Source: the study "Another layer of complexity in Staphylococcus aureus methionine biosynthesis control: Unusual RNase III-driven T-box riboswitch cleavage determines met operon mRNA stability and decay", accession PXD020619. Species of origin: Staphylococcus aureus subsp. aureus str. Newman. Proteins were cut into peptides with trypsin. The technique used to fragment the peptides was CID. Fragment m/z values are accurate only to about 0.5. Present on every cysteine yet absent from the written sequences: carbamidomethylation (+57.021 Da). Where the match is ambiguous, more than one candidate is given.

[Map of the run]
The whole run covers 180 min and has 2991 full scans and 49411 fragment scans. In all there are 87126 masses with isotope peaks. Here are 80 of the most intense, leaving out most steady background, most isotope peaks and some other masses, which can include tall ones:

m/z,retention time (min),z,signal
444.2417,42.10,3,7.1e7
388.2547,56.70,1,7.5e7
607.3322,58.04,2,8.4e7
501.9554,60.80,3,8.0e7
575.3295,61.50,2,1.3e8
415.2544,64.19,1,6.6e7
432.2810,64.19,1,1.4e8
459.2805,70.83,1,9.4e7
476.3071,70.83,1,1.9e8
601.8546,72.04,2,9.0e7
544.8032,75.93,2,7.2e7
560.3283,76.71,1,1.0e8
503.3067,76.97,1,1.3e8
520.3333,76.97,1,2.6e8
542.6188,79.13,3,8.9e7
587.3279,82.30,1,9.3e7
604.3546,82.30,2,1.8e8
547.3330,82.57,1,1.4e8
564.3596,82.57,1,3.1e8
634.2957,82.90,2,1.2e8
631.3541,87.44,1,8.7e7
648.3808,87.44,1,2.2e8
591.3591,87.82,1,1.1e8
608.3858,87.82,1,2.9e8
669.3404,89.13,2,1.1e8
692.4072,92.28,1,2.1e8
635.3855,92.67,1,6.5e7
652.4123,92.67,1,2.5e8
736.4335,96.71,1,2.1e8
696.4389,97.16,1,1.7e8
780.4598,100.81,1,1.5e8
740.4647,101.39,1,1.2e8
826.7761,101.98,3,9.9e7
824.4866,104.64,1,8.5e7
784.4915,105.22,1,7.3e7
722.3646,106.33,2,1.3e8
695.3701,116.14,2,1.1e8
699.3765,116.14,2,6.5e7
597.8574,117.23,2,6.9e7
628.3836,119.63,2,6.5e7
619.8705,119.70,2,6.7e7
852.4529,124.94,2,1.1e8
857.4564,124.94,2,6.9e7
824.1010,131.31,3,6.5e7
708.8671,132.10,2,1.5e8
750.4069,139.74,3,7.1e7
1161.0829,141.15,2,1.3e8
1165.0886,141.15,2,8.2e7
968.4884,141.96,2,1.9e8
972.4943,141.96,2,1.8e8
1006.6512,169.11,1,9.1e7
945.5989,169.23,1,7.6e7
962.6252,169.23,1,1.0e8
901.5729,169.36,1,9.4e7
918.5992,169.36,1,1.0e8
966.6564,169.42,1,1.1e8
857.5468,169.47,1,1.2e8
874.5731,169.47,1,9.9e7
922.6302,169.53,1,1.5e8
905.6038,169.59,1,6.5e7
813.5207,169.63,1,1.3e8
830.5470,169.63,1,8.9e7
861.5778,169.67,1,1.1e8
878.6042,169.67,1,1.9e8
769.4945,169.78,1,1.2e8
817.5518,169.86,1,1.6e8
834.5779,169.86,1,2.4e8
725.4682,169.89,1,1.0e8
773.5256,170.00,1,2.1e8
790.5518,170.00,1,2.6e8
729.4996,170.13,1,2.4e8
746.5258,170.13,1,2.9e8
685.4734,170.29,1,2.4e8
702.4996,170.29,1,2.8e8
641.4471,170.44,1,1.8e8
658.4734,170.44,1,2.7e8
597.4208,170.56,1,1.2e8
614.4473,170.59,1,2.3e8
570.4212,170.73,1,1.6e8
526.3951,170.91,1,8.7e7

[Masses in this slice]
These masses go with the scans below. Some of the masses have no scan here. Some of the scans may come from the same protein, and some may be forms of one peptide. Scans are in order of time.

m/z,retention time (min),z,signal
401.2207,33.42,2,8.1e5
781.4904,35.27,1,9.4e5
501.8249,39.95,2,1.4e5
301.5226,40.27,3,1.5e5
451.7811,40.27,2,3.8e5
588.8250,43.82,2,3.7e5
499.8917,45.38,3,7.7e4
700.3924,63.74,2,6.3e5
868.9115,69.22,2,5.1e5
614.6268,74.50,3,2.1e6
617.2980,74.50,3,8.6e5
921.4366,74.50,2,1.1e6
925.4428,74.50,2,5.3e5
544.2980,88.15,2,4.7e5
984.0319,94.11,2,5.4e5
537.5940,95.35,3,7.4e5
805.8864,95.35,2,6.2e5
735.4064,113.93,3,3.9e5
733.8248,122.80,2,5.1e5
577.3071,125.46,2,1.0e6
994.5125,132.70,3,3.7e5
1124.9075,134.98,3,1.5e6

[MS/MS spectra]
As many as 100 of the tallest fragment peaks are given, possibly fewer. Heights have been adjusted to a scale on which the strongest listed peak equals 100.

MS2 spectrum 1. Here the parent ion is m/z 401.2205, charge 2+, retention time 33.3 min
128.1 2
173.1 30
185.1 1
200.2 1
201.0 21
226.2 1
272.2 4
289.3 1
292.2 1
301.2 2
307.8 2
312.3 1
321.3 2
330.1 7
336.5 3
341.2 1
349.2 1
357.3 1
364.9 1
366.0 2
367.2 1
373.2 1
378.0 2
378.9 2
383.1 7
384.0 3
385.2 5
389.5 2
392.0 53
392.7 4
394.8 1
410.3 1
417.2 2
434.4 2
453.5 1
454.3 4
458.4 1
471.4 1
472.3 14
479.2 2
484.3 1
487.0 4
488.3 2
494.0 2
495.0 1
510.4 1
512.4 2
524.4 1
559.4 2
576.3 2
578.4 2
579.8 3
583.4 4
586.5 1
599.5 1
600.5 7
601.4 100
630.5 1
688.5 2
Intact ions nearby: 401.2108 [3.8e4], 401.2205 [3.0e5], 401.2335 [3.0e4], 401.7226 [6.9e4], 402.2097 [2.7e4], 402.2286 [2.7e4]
Assignment: SIESLSR[Label:13C(6)15N(4)]
Probability correct: 0.70
Competing matches: SLESLSR[Label:13C(6)15N(4)] - 0.30
Source protein: Ribosome-recycling factor (frr, A6QGF9) (or a close relative)
Assigned peaks for the leading candidate: 272.2 = y2, 385.2 = y3, 472.3 = y4, 601.4 = y5, 201.0 = b2, 330.1 = b3, 454.3 = y4-H2O, 583.4 = y5-H2O, 173.1 = a2, 392.0 = precursor-H2O^2

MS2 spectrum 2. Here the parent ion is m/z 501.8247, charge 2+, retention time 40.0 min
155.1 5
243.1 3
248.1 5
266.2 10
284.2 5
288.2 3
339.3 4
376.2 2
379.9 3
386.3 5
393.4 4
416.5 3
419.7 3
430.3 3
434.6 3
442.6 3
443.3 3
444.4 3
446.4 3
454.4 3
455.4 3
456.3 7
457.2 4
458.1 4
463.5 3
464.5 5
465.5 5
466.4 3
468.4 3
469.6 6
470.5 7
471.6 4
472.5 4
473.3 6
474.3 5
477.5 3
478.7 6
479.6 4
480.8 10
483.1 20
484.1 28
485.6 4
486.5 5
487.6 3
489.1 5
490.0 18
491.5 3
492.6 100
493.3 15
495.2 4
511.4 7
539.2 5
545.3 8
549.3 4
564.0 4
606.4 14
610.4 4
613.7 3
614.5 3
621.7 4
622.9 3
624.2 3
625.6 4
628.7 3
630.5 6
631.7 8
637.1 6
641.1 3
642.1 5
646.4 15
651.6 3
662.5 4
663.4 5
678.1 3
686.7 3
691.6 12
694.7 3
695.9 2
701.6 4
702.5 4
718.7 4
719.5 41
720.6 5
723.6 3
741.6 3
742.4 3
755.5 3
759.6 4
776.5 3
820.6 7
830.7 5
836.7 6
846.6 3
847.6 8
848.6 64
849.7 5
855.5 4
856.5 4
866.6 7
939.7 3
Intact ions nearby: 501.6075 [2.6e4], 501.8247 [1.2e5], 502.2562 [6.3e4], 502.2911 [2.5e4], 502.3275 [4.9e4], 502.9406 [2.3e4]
Assignment: R[Label:13C(6)15N(4)]LIVGGLEK[Label:13C(6)15N(2)]
Probability correct: 0.99
Source protein: Lysine--tRNA ligase (lysS, P67609)
Assigned peaks: 284.2 = y2, 454.4 = y4, 511.4 = y5, 610.4 = y6, 723.6 = y7, 836.7 = y8, 393.4 = b3, 606.4 = b6, 719.5 = b7, 848.6 = b8, 376.2 = b3-NH3, 691.6 = a7, 266.2 = y2-H2O or b5-H2O^2, 720.6 = b7+i, 849.7 = b8+i

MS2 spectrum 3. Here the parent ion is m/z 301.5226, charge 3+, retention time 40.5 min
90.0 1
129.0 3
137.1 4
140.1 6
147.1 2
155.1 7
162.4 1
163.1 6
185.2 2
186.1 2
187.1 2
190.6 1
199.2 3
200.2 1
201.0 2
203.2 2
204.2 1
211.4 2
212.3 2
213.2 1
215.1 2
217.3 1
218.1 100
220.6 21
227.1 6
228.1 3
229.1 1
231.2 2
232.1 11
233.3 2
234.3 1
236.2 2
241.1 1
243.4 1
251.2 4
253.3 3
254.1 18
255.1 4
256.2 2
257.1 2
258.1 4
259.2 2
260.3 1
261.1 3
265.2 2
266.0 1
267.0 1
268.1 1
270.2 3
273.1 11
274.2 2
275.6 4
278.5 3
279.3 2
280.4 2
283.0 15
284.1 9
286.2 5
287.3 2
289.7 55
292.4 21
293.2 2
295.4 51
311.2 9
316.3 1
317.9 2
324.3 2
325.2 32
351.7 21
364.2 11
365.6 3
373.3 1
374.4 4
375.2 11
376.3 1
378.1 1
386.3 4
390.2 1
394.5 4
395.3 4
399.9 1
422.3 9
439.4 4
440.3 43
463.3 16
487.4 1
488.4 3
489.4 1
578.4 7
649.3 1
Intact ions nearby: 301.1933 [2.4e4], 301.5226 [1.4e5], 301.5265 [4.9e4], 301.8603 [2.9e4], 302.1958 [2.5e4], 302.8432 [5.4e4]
Assignment: LHIVDAVK[Label:13C(6)15N(2)]
Probability correct: 0.99
Source protein: Lysine--tRNA ligase (lysS, P67609)
Assigned peaks: 155.1 = y1, 254.1 = y2, 325.2 = y3, 440.3 = y4, 220.6 = y4^2, 270.2 = y5^2, 251.2 = b2, 364.2 = b3, 463.3 = b4, 232.1 = b4^2, 578.4 = b5, 289.7 = b5^2, 137.1 = y1-H2O, 422.3 = y4-H2O, 295.4 = precursor-H2O^3

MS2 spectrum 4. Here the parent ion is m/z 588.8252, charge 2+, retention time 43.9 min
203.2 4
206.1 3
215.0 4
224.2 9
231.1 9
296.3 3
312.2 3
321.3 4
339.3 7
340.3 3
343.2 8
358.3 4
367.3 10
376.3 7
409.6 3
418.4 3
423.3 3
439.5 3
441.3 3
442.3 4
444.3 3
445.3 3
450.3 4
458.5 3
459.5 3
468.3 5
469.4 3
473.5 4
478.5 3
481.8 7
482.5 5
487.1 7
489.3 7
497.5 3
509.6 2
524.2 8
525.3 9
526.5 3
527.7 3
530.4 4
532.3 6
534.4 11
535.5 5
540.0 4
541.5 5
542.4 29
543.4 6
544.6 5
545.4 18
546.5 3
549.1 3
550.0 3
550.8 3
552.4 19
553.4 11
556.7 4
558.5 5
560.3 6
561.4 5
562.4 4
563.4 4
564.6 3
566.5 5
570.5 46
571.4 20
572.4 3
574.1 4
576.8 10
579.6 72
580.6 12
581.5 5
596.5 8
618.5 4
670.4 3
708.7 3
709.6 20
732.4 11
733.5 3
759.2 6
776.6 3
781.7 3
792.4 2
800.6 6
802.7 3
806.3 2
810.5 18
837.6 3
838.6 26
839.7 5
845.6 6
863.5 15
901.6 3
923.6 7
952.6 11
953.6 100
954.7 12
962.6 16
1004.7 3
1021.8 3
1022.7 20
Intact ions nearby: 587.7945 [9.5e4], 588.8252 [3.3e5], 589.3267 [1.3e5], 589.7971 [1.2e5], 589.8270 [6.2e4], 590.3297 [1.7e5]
Assignment: SK[Label:13C(6)15N(2)]DEINDLVK[Label:13C(6)15N(2)]
Probability correct: 0.99
Source protein: Pyrroline-5-carboxylate reductase (proC, Q99TZ0)
Assigned peaks: 367.3 = y3, 482.5 = y4, 596.5 = y5, 709.6 = y6, 838.6 = y7, 953.6 = y8, 545.4 = y9^2, 224.2 = b2, 339.3 = b3, 468.3 = b4, 810.5 = b7, 923.6 = b8, 1022.7 = b9, 321.3 = b3-H2O, 450.3 = b4-H2O, 1004.7 = b9-H2O, 579.6 = precursor-H2O^2, 839.7 = y7+i, 954.7 = y8+i

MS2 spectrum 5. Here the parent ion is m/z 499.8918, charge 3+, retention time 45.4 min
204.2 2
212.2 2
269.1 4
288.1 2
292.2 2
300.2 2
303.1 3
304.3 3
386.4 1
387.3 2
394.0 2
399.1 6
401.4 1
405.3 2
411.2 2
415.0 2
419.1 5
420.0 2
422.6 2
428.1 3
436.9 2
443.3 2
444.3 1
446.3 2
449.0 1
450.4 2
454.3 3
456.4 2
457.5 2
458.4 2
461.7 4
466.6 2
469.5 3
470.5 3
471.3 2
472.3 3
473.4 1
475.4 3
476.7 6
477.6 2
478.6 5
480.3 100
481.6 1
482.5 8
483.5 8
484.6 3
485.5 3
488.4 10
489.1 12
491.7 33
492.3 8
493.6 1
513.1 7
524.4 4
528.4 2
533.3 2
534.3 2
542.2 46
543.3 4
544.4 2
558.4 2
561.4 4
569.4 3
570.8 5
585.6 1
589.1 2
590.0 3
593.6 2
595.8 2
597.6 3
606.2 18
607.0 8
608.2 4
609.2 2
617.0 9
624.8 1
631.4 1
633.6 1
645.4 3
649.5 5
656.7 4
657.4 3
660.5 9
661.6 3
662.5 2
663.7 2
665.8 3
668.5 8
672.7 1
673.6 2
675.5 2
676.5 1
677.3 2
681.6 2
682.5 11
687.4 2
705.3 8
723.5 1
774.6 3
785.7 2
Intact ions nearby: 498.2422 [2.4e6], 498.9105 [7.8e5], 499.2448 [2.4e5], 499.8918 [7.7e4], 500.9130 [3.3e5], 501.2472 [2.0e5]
Assignment: WTADSKFENDER
Probability correct: 0.90
Source protein: site-specific DNA-methyltransferase (adenine-specific) (hsdM, A0A0H3K971)
Assigned peaks: 419.1 = y3, 606.2 = y10^2, 288.1 = b2, 420.0 = y3+i

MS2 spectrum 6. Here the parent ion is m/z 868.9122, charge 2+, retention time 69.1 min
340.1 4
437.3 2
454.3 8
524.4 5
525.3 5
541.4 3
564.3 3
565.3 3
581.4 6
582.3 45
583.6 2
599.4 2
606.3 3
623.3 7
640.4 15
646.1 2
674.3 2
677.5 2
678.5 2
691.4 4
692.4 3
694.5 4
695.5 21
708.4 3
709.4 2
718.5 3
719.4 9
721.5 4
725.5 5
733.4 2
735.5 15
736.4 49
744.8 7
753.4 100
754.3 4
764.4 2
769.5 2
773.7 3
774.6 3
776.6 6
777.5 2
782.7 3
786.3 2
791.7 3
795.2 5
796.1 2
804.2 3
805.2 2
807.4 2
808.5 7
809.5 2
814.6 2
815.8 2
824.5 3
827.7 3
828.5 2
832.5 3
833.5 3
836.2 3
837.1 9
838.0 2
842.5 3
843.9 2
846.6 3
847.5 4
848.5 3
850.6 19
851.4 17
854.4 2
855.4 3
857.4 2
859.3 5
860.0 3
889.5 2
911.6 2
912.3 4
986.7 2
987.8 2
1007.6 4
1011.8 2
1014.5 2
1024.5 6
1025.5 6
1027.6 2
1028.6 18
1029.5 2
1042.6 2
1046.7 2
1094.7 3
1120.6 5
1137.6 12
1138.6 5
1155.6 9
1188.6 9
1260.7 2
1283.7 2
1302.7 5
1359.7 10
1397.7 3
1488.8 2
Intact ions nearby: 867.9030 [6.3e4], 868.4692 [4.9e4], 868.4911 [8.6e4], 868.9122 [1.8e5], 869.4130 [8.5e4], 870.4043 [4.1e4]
Assignment: FTEGNCYGLIGANGAGK[Label:13C(6)15N(2)]
Probability correct: 0.99
Source protein: ABC transporter ATP-binding protein (NWMN_1303, A0A0H3KCP0)
Assigned peaks: 340.1 = y4, 454.3 = y5, 582.3 = y7, 695.5 = y8, 808.5 = y9, 1028.6 = y11, 1188.6 = y12, 1302.7 = y13, 1359.7 = y14, 1488.8 = y15, 1042.6 = b9, 1155.6 = b10, 1397.7 = b13, 437.3 = y5-NH3, 564.3 = y7-H2O, 847.5 = y10-H2O, 854.4 = b7-H2O, 855.4 = b7-NH3, 912.3 = b8-NH3, 1024.5 = b9-H2O, 1025.5 = b9-NH3, 1137.6 = b10-H2O, 809.5 = y9+i, 1029.5 = y11+i

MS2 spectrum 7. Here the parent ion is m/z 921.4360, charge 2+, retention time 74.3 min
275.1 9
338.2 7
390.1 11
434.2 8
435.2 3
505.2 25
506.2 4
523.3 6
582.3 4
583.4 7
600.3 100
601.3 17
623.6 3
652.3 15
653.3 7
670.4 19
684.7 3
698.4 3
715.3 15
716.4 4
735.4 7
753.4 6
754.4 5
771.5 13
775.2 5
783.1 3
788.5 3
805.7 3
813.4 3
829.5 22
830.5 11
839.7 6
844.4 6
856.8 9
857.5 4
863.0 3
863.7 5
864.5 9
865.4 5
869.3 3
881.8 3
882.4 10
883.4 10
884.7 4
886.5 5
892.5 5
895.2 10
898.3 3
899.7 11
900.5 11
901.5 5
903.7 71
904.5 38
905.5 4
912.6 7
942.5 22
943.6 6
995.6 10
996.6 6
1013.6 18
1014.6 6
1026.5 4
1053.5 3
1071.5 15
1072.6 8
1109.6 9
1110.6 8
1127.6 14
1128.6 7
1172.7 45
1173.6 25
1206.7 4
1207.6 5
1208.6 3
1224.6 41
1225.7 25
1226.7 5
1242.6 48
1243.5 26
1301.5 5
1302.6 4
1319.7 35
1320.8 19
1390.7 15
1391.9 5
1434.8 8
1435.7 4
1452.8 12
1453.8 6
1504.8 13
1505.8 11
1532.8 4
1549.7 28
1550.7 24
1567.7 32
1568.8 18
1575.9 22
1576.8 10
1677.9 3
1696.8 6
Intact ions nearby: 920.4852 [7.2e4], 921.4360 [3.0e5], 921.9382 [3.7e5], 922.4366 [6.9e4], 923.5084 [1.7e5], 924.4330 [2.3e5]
Assignment: EHANAFTELNDPIDQK
Probability correct: 0.99
Source protein: Lysine--tRNA ligase (lysS, P67609)
Assigned peaks: 275.1 = y2, 390.1 = y3, 600.3 = y5, 715.3 = y6, 829.5 = y7, 942.5 = y8, 1071.5 = y9, 1172.7 = y10, 1319.7 = y11, 1390.7 = y12, 1504.8 = y13, 1575.9 = y14, 788.5 = y14^2, 338.2 = b3, 523.3 = b5, 670.4 = b6, 771.5 = b7, 900.5 = b8, 1013.6 = b9, 1127.6 = b10, 1242.6 = b11, 1452.8 = b13, 1567.7 = b14, 582.3 = y5-H2O, 583.4 = y5-NH3, 698.4 = y6-NH3, 1053.5 = y9-H2O, 434.2 = b4-H2O, 505.2 = b5-H2O, 652.3 = b6-H2O, 753.4 = b7-H2O, 882.4 = b8-H2O, 883.4 = b8-NH3, 995.6 = b9-H2O, 1109.6 = b10-H2O, 1224.6 = b11-H2O, 1434.8 = b13-H2O, 1549.7 = b14-H2O, 1677.9 = b15-H2O, 912.6 = precursor-H2O^2, 601.3 = y5+i, 716.4 = y6+i, 830.5 = y7+i, 901.5 = b8+i, 943.6 = y8+i, 996.6 = b9-H2O+i, 1014.6 = b9+i, 1072.6 = y9+i, 1128.6 = b10+i, 1173.6 = y10+i, 1225.7 = b11-H2O+i, 1243.5 = b11+i, 1320.8 = y11+i, 1391.9 = y12+i, 1453.8 = b13+i, 1505.8 = y13+i, 1568.8 = b14+i, 1576.8 = y14+i

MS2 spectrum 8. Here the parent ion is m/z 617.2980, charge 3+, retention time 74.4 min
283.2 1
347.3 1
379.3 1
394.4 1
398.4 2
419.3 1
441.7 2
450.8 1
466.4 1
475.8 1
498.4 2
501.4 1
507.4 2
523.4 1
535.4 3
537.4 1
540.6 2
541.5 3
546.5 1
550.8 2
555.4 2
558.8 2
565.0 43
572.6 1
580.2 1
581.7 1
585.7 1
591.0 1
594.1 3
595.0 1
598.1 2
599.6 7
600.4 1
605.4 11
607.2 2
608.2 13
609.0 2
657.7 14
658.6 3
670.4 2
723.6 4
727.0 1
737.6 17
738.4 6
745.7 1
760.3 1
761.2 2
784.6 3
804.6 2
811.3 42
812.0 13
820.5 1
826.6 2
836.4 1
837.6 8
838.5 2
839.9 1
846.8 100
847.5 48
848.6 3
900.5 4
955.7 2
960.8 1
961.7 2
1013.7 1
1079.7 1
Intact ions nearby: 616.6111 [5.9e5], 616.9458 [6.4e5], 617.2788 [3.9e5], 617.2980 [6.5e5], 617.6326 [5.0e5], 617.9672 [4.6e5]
Against scan 7, this peptide measures about 8.01 Da heavier. Shared peaks include that scan's b8. Moved by the same mass: scan 7's y5 to 608.2, y6 to 723.6, y7 to 837.6.
Assignment: EHANAFTELNDPIDQK[Label:13C(6)15N(2)]
Probability correct: 0.90
Source protein: Lysine--tRNA ligase (lysS, P67609)
Assigned peaks: 608.2 = y5, 723.6 = y6, 837.6 = y7, 900.5 = b8, 507.4 = b9^2, 784.6 = b14^2, 555.4 = b10-H2O^2, 609.0 = y5+i, 838.5 = y7+i

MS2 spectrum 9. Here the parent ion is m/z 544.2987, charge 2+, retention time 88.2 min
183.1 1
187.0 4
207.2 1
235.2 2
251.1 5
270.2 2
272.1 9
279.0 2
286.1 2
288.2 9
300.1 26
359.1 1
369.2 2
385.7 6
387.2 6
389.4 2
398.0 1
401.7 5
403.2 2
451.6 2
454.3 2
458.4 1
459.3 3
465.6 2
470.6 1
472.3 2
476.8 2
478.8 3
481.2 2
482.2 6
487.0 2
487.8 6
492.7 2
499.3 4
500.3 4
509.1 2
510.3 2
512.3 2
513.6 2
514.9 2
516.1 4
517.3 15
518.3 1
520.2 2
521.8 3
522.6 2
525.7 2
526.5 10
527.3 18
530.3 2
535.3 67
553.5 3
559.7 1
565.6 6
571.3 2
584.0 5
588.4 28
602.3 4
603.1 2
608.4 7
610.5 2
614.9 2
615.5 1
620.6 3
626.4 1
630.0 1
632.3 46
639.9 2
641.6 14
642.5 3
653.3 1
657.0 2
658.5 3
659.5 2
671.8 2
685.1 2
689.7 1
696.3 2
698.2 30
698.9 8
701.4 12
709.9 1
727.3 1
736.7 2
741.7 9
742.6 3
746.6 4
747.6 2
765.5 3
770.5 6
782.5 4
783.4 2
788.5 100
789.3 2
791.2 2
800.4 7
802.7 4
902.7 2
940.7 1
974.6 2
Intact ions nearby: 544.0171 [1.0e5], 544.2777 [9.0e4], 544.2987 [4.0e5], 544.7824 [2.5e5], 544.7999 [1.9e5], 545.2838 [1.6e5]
Assignment: LWSIANDLR
Probability correct: 0.99
Source protein: site-specific DNA-methyltransferase (adenine-specific) (hsdM, A0A0H3K971)
Assigned peaks: 288.2 = y2, 403.2 = y3, 517.3 = y4, 588.4 = y5, 701.4 = y6, 788.5 = y7, 974.6 = y8, 487.8 = y8^2, 300.1 = b2, 387.2 = b3, 800.4 = b7, 270.2 = y2-H2O, 499.3 = y4-H2O, 770.5 = y7-H2O, 369.2 = b3-H2O, 482.2 = b4-H2O, 782.5 = b7-H2O, 272.1 = a2, 472.3 = a4, 535.3 = precursor-H2O^2, 518.3 = y4+i, 789.3 = y7+i

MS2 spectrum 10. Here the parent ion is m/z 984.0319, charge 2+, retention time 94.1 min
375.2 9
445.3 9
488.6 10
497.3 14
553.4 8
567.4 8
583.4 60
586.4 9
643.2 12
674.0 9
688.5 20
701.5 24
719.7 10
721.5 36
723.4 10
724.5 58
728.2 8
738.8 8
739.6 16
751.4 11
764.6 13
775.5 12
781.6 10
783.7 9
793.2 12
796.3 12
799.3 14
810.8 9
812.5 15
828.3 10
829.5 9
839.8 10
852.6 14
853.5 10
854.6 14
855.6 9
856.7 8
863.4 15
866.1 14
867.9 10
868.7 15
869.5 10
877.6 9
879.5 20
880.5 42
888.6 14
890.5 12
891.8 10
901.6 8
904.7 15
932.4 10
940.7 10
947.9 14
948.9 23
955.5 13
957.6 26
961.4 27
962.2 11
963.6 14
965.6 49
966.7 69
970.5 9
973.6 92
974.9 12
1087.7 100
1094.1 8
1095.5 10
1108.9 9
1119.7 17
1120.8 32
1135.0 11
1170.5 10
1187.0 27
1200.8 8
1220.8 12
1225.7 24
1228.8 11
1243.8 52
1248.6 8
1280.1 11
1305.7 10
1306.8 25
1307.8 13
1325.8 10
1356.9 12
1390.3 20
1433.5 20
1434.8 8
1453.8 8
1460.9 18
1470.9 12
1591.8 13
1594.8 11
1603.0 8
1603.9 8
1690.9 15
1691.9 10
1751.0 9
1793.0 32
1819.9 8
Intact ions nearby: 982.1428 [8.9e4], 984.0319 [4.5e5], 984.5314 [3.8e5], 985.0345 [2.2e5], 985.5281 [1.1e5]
Assignment: none found

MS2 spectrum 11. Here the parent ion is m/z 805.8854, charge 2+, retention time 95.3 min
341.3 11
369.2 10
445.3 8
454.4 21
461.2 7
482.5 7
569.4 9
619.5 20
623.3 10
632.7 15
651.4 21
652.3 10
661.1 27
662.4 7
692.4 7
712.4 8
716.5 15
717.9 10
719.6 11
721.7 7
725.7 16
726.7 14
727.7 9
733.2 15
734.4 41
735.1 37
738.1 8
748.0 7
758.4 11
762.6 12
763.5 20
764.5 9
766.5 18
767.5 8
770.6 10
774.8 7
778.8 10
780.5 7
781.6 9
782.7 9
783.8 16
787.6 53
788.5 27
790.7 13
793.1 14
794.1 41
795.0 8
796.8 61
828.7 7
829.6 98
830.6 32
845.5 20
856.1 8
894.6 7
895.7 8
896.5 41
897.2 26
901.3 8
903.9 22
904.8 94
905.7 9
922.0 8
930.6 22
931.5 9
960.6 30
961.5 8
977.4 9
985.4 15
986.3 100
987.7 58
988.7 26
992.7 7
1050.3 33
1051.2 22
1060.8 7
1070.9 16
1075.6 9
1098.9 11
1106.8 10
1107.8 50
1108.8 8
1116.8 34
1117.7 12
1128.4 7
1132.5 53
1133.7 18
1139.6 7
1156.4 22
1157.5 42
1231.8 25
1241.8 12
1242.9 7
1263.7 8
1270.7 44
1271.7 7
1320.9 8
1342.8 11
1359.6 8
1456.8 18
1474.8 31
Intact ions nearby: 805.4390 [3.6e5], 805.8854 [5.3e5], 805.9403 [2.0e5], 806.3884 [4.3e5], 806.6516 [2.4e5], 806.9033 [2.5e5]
Assignment: K[Label:13C(6)15N(2)]DQVGDDEFDLWK[Label:13C(6)15N(2)]
Probability correct: 0.99
Source protein: Lysine--tRNA ligase (lysS, P67609)
Assigned peaks: 341.3 = y2, 454.4 = y3, 569.4 = y4, 716.5 = y5, 845.5 = y6, 960.6 = y7, 1075.6 = y8, 1132.5 = y9, 1231.8 = y10, 1359.6 = y11, 1474.8 = y12, 738.1 = y12^2, 651.4 = b6, 766.5 = b7, 1157.5 = b10, 1270.7 = b11, 1456.8 = b12, 828.7 = y6-NH3, 461.2 = b4-H2O, 1139.6 = b10-H2O, 796.8 = precursor-H2O^2, 652.3 = b6+i, 767.5 = b7+i, 961.5 = y7+i, 1133.7 = y9+i, 1271.7 = b11+i

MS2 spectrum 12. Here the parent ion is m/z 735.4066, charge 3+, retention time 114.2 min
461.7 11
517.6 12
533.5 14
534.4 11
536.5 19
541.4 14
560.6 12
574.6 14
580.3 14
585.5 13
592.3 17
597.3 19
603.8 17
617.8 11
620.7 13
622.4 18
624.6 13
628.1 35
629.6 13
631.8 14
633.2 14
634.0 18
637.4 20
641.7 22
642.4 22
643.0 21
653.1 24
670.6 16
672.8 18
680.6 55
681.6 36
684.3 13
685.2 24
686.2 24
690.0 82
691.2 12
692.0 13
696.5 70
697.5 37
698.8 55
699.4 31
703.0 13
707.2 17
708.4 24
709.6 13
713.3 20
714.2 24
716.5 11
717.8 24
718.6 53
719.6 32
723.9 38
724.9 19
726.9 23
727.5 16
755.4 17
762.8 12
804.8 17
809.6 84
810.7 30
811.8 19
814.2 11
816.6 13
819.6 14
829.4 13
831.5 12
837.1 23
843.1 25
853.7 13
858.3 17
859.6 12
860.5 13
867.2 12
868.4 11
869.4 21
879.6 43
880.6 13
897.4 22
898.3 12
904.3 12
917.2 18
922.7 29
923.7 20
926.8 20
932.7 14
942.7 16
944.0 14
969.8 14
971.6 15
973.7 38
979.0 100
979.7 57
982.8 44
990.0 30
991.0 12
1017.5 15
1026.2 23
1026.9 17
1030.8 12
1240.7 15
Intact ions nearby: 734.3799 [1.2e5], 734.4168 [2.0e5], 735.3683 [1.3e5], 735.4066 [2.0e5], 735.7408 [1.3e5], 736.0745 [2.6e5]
Assignment: FTPER[Label:13C(6)15N(4)]EIGNDLLIVQNLSK[Label:13C(6)15N(2)]
Probability correct: 0.99
Source protein: ABC transporter ATP-binding protein (NWMN_1303, A0A0H3KCP0)
Assigned peaks: 696.5 = y6, 809.6 = y7, 922.7 = y8, 979.0 = y17^2, 585.5 = b10^2, 698.8 = b12^2, 804.8 = b14^2, 633.2 = y11^2 or b11-H2O^2, 697.5 = y6+i, 810.7 = y7+i, 923.7 = y8+i

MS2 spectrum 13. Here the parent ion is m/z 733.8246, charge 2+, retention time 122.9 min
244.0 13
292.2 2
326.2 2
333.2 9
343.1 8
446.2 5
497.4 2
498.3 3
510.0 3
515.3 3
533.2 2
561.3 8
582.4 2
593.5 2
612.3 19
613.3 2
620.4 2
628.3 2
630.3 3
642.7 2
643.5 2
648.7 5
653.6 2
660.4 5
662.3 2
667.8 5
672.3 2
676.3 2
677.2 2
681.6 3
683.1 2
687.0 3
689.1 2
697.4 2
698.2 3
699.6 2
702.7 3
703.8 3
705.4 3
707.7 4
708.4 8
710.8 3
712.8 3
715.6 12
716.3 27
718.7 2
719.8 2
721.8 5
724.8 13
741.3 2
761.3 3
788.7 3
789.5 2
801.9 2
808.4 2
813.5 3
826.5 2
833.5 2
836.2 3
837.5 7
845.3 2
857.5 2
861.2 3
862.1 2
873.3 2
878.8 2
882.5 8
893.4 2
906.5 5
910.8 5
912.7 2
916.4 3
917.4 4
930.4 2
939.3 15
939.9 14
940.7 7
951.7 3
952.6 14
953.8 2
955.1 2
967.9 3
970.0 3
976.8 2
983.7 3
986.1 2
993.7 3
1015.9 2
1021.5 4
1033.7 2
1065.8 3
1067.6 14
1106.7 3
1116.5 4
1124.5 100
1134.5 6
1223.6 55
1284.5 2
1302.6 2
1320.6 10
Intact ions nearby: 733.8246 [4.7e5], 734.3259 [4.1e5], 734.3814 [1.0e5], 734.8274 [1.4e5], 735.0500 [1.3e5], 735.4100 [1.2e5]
Assignment: DQVGDDEFDLWK
Probability correct: 0.99
Source protein: Lysine--tRNA ligase (lysS, P67609)
Assigned peaks: 333.2 = y2, 561.3 = y4, 708.4 = y5, 837.5 = y6, 952.6 = y7, 1067.6 = y8, 1124.5 = y9, 1223.6 = y10, 244.0 = b2, 343.1 = b3, 515.3 = b5, 630.3 = b6, 906.5 = b8, 1021.5 = b9, 1134.5 = b10, 1320.6 = b11, 326.2 = b3-NH3, 498.3 = b5-NH3, 741.3 = b7-H2O, 1116.5 = b10-H2O, 1302.6 = b11-H2O, 612.3 = y10^2 or b6-H2O, 724.8 = precursor-H2O^2, 953.8 = y7+i

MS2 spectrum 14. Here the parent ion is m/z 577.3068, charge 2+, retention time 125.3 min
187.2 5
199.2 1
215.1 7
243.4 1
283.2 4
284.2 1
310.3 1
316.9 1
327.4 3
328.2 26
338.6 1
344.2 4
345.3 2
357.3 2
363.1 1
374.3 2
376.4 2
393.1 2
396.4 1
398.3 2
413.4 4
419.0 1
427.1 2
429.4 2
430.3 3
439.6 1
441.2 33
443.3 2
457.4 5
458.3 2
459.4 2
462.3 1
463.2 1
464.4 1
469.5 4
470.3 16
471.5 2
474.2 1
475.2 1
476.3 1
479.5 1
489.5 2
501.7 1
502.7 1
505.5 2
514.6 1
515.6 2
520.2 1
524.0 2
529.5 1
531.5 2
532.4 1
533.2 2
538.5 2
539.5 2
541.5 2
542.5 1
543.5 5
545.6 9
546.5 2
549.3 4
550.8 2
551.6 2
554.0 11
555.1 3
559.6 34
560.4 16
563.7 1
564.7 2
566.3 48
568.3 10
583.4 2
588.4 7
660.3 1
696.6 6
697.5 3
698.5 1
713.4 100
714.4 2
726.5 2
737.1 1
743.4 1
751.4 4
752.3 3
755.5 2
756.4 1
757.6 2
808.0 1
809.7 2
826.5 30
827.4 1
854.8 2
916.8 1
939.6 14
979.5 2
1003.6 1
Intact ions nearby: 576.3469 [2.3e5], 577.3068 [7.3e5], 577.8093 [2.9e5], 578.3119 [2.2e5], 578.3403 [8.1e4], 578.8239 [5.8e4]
Assignment: DVLLFPYMR
Probability correct: 0.99
Source protein: Lysine--tRNA ligase (lysS, P67609)
Assigned peaks: 566.3 = y4, 713.4 = y5, 826.5 = y6, 939.6 = y7, 470.3 = y7^2, 215.1 = b2, 328.2 = b3, 441.2 = b4, 588.4 = b5, 979.5 = b8, 549.3 = y4-NH3, 187.2 = a2, 413.4 = a4, 568.3 = precursor-H2O^2, 714.4 = y5+i, 827.4 = y6+i

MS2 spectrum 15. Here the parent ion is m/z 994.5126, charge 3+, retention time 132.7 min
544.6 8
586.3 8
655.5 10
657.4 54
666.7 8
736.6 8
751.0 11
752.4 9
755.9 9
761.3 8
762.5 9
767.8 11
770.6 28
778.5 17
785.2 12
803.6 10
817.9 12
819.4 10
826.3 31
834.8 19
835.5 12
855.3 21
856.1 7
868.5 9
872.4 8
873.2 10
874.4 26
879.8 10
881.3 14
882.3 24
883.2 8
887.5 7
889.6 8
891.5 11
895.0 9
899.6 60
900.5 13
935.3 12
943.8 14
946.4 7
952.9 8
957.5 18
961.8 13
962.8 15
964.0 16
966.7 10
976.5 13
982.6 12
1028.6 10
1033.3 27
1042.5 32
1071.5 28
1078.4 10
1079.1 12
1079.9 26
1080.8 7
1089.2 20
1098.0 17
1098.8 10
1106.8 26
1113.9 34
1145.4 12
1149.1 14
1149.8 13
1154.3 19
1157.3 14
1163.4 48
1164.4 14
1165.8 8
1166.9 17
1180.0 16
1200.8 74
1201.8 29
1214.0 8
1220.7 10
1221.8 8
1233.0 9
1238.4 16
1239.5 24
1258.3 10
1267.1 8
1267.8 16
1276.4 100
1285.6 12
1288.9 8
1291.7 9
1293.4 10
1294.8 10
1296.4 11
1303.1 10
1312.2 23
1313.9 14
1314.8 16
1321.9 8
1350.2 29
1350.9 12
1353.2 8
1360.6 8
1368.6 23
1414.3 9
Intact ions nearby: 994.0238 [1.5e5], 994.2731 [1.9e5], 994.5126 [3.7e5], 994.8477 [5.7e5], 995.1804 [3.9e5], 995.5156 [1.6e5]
Assignment: FVLAPLTHISSNDDGTISDVELPYIEK[Label:13C(6)15N(2)]
Probability correct: 0.99
Source protein: NADH-dependent flavin oxidoreductase (NWMN_0826, A0A0H3KBS1)
Assigned peaks: 657.4 = y5, 770.6 = y6, 899.6 = y7, 1113.9 = y9, 1200.8 = y10, 1313.9 = y11, 736.6 = y13^2, 1276.4 = y23^2, 1368.6 = y25^2, 879.8 = b8, 1166.9 = b11, 755.9 = b14^2, 891.5 = b17^2, 935.3 = b18^2, 1042.5 = b20^2, 1106.8 = b21^2, 1163.4 = b22^2, 1293.4 = b24^2, 1414.3 = b26^2, 826.3 = b16-H2O^2, 900.5 = y7+i, 1201.8 = y10+i

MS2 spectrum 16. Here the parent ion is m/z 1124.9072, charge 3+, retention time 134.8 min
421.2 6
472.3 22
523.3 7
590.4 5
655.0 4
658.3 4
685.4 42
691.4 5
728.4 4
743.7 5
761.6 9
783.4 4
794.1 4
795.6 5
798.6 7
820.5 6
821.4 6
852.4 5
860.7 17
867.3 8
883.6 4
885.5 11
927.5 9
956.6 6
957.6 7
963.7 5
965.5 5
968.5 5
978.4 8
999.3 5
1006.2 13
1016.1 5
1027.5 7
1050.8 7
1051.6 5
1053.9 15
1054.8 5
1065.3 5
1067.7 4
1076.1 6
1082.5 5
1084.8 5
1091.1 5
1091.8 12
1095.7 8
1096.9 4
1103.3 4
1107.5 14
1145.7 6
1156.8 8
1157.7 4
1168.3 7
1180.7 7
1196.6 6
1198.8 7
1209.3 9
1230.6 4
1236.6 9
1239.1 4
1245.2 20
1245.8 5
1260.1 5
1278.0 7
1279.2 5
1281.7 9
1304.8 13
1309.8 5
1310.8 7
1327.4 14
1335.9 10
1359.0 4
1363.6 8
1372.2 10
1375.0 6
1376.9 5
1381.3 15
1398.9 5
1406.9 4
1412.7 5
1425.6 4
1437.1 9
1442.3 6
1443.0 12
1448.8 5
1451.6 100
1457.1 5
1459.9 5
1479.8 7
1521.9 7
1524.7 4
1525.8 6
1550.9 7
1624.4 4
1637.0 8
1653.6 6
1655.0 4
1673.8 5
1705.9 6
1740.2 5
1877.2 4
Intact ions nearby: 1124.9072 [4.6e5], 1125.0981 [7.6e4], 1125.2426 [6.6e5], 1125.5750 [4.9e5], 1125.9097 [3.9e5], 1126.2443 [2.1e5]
Assignment: ANSNLLN[Deamidated]GVTVDYYGAPTPVQQLASINVPEAR
Probability correct: 0.75
Competing matches: ANSN[Deamidated]LLNGVTVDYYGAPTPVQQLASINVPEAR - 0.10; AN[Deamidated]SNLLNGVTVDYYGAPTPVQQLASINVPEAR - 0.05
Source protein: Ribosome-recycling factor (frr, A6QGF9)
Assigned peaks for the leading candidate: 472.3 = y4, 685.4 = y6, 798.6 = y7, 885.5 = y8, 956.6 = y9, 1521.9 = y14, 761.6 = y14^2, 860.7 = y16^2, 1006.2 = y19^2, 1437.1 = y27^2, 1550.9 = y29^2, 728.4 = b7, 1084.8 = b11, 1525.8 = b14, 1209.3 = b23^2, 1451.6 = b28^2, 1406.9 = y13-H2O, 968.5 = b10-NH3, 1067.7 = b11-NH3, 1335.9 = b26-H2O^2

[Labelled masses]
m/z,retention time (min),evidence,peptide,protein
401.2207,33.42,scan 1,SIESLSR[Label:13C(6)15N(4)] (I or L uncertain),frr (or a close relative)
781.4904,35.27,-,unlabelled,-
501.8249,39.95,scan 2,R[Label:13C(6)15N(4)]LIVGGLEK[Label:13C(6)15N(2)],lysS
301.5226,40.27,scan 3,LHIVDAVK[Label:13C(6)15N(2)],lysS
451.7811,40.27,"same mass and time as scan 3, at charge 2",LHIVDAVK[Label:13C(6)15N(2)],lysS
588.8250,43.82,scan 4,SK[Label:13C(6)15N(2)]DEINDLVK[Label:13C(6)15N(2)],proC
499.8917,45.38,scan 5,WTADSKFENDER,hsdM
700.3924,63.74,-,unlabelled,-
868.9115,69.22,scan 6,FTEGNCYGLIGANGAGK[Label:13C(6)15N(2)],ABC transporter ATP-binding protein (A0A0H3KCP0)
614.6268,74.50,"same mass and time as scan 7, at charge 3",EHANAFTELNDPIDQK,lysS
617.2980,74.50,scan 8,EHANAFTELNDPIDQK[Label:13C(6)15N(2)],lysS
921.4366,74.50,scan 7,EHANAFTELNDPIDQK,lysS
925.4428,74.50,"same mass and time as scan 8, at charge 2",EHANAFTELNDPIDQK[Label:13C(6)15N(2)],lysS
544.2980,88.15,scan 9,LWSIANDLR,hsdM
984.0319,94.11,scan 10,unlabelled,-
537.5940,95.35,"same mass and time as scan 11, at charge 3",K[Label:13C(6)15N(2)]DQVGDDEFDLWK[Label:13C(6)15N(2)],lysS
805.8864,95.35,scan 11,K[Label:13C(6)15N(2)]DQVGDDEFDLWK[Label:13C(6)15N(2)],lysS
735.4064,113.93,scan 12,FTPER[Label:13C(6)15N(4)]EIGNDLLIVQNLSK[Label:13C(6)15N(2)],ABC transporter ATP-binding protein (A0A0H3KCP0)
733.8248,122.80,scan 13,DQVGDDEFDLWK,lysS
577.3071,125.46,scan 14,DVLLFPYMR,lysS
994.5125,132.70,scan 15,FVLAPLTHISSNDDGTISDVELPYIEK[Label:13C(6)15N(2)],NADH-dependent flavin oxidoreductase (A0A0H3KBS1)
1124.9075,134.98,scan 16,ANSNLLN[Deamidated]GVTVDYYGAPTPVQQLASINVPEAR (site uncertain),frr

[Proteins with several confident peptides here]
- Scans 1 and 16: 2 peptides of Ribosome-recycling factor (frr, A6QGF9). These scans cover residues 15-21 and 31-62 of its 184 residues. 1 of the peptides could also come from a close relative.
- Scans 2, 3, 7, 8, 11, 13 and 14: 6 peptides of Lysine--tRNA ligase (lysS, P67609). These scans cover residues 94-106, 238-246, 319-326, 413-428 and 485-493 of its 495 residues.
- Scans 5 and 9: 2 peptides of site-specific DNA-methyltransferase (adenine-specific) (hsdM, A0A0H3K971). These scans cover residues 79-87 and 369-380 of its 579 residues.
- Scans 6 and 12: 2 peptides of ABC transporter ATP-binding protein (NWMN_1303, A0A0H3KCP0). These scans cover residues 24-40 and 309-327 of its 533 residues.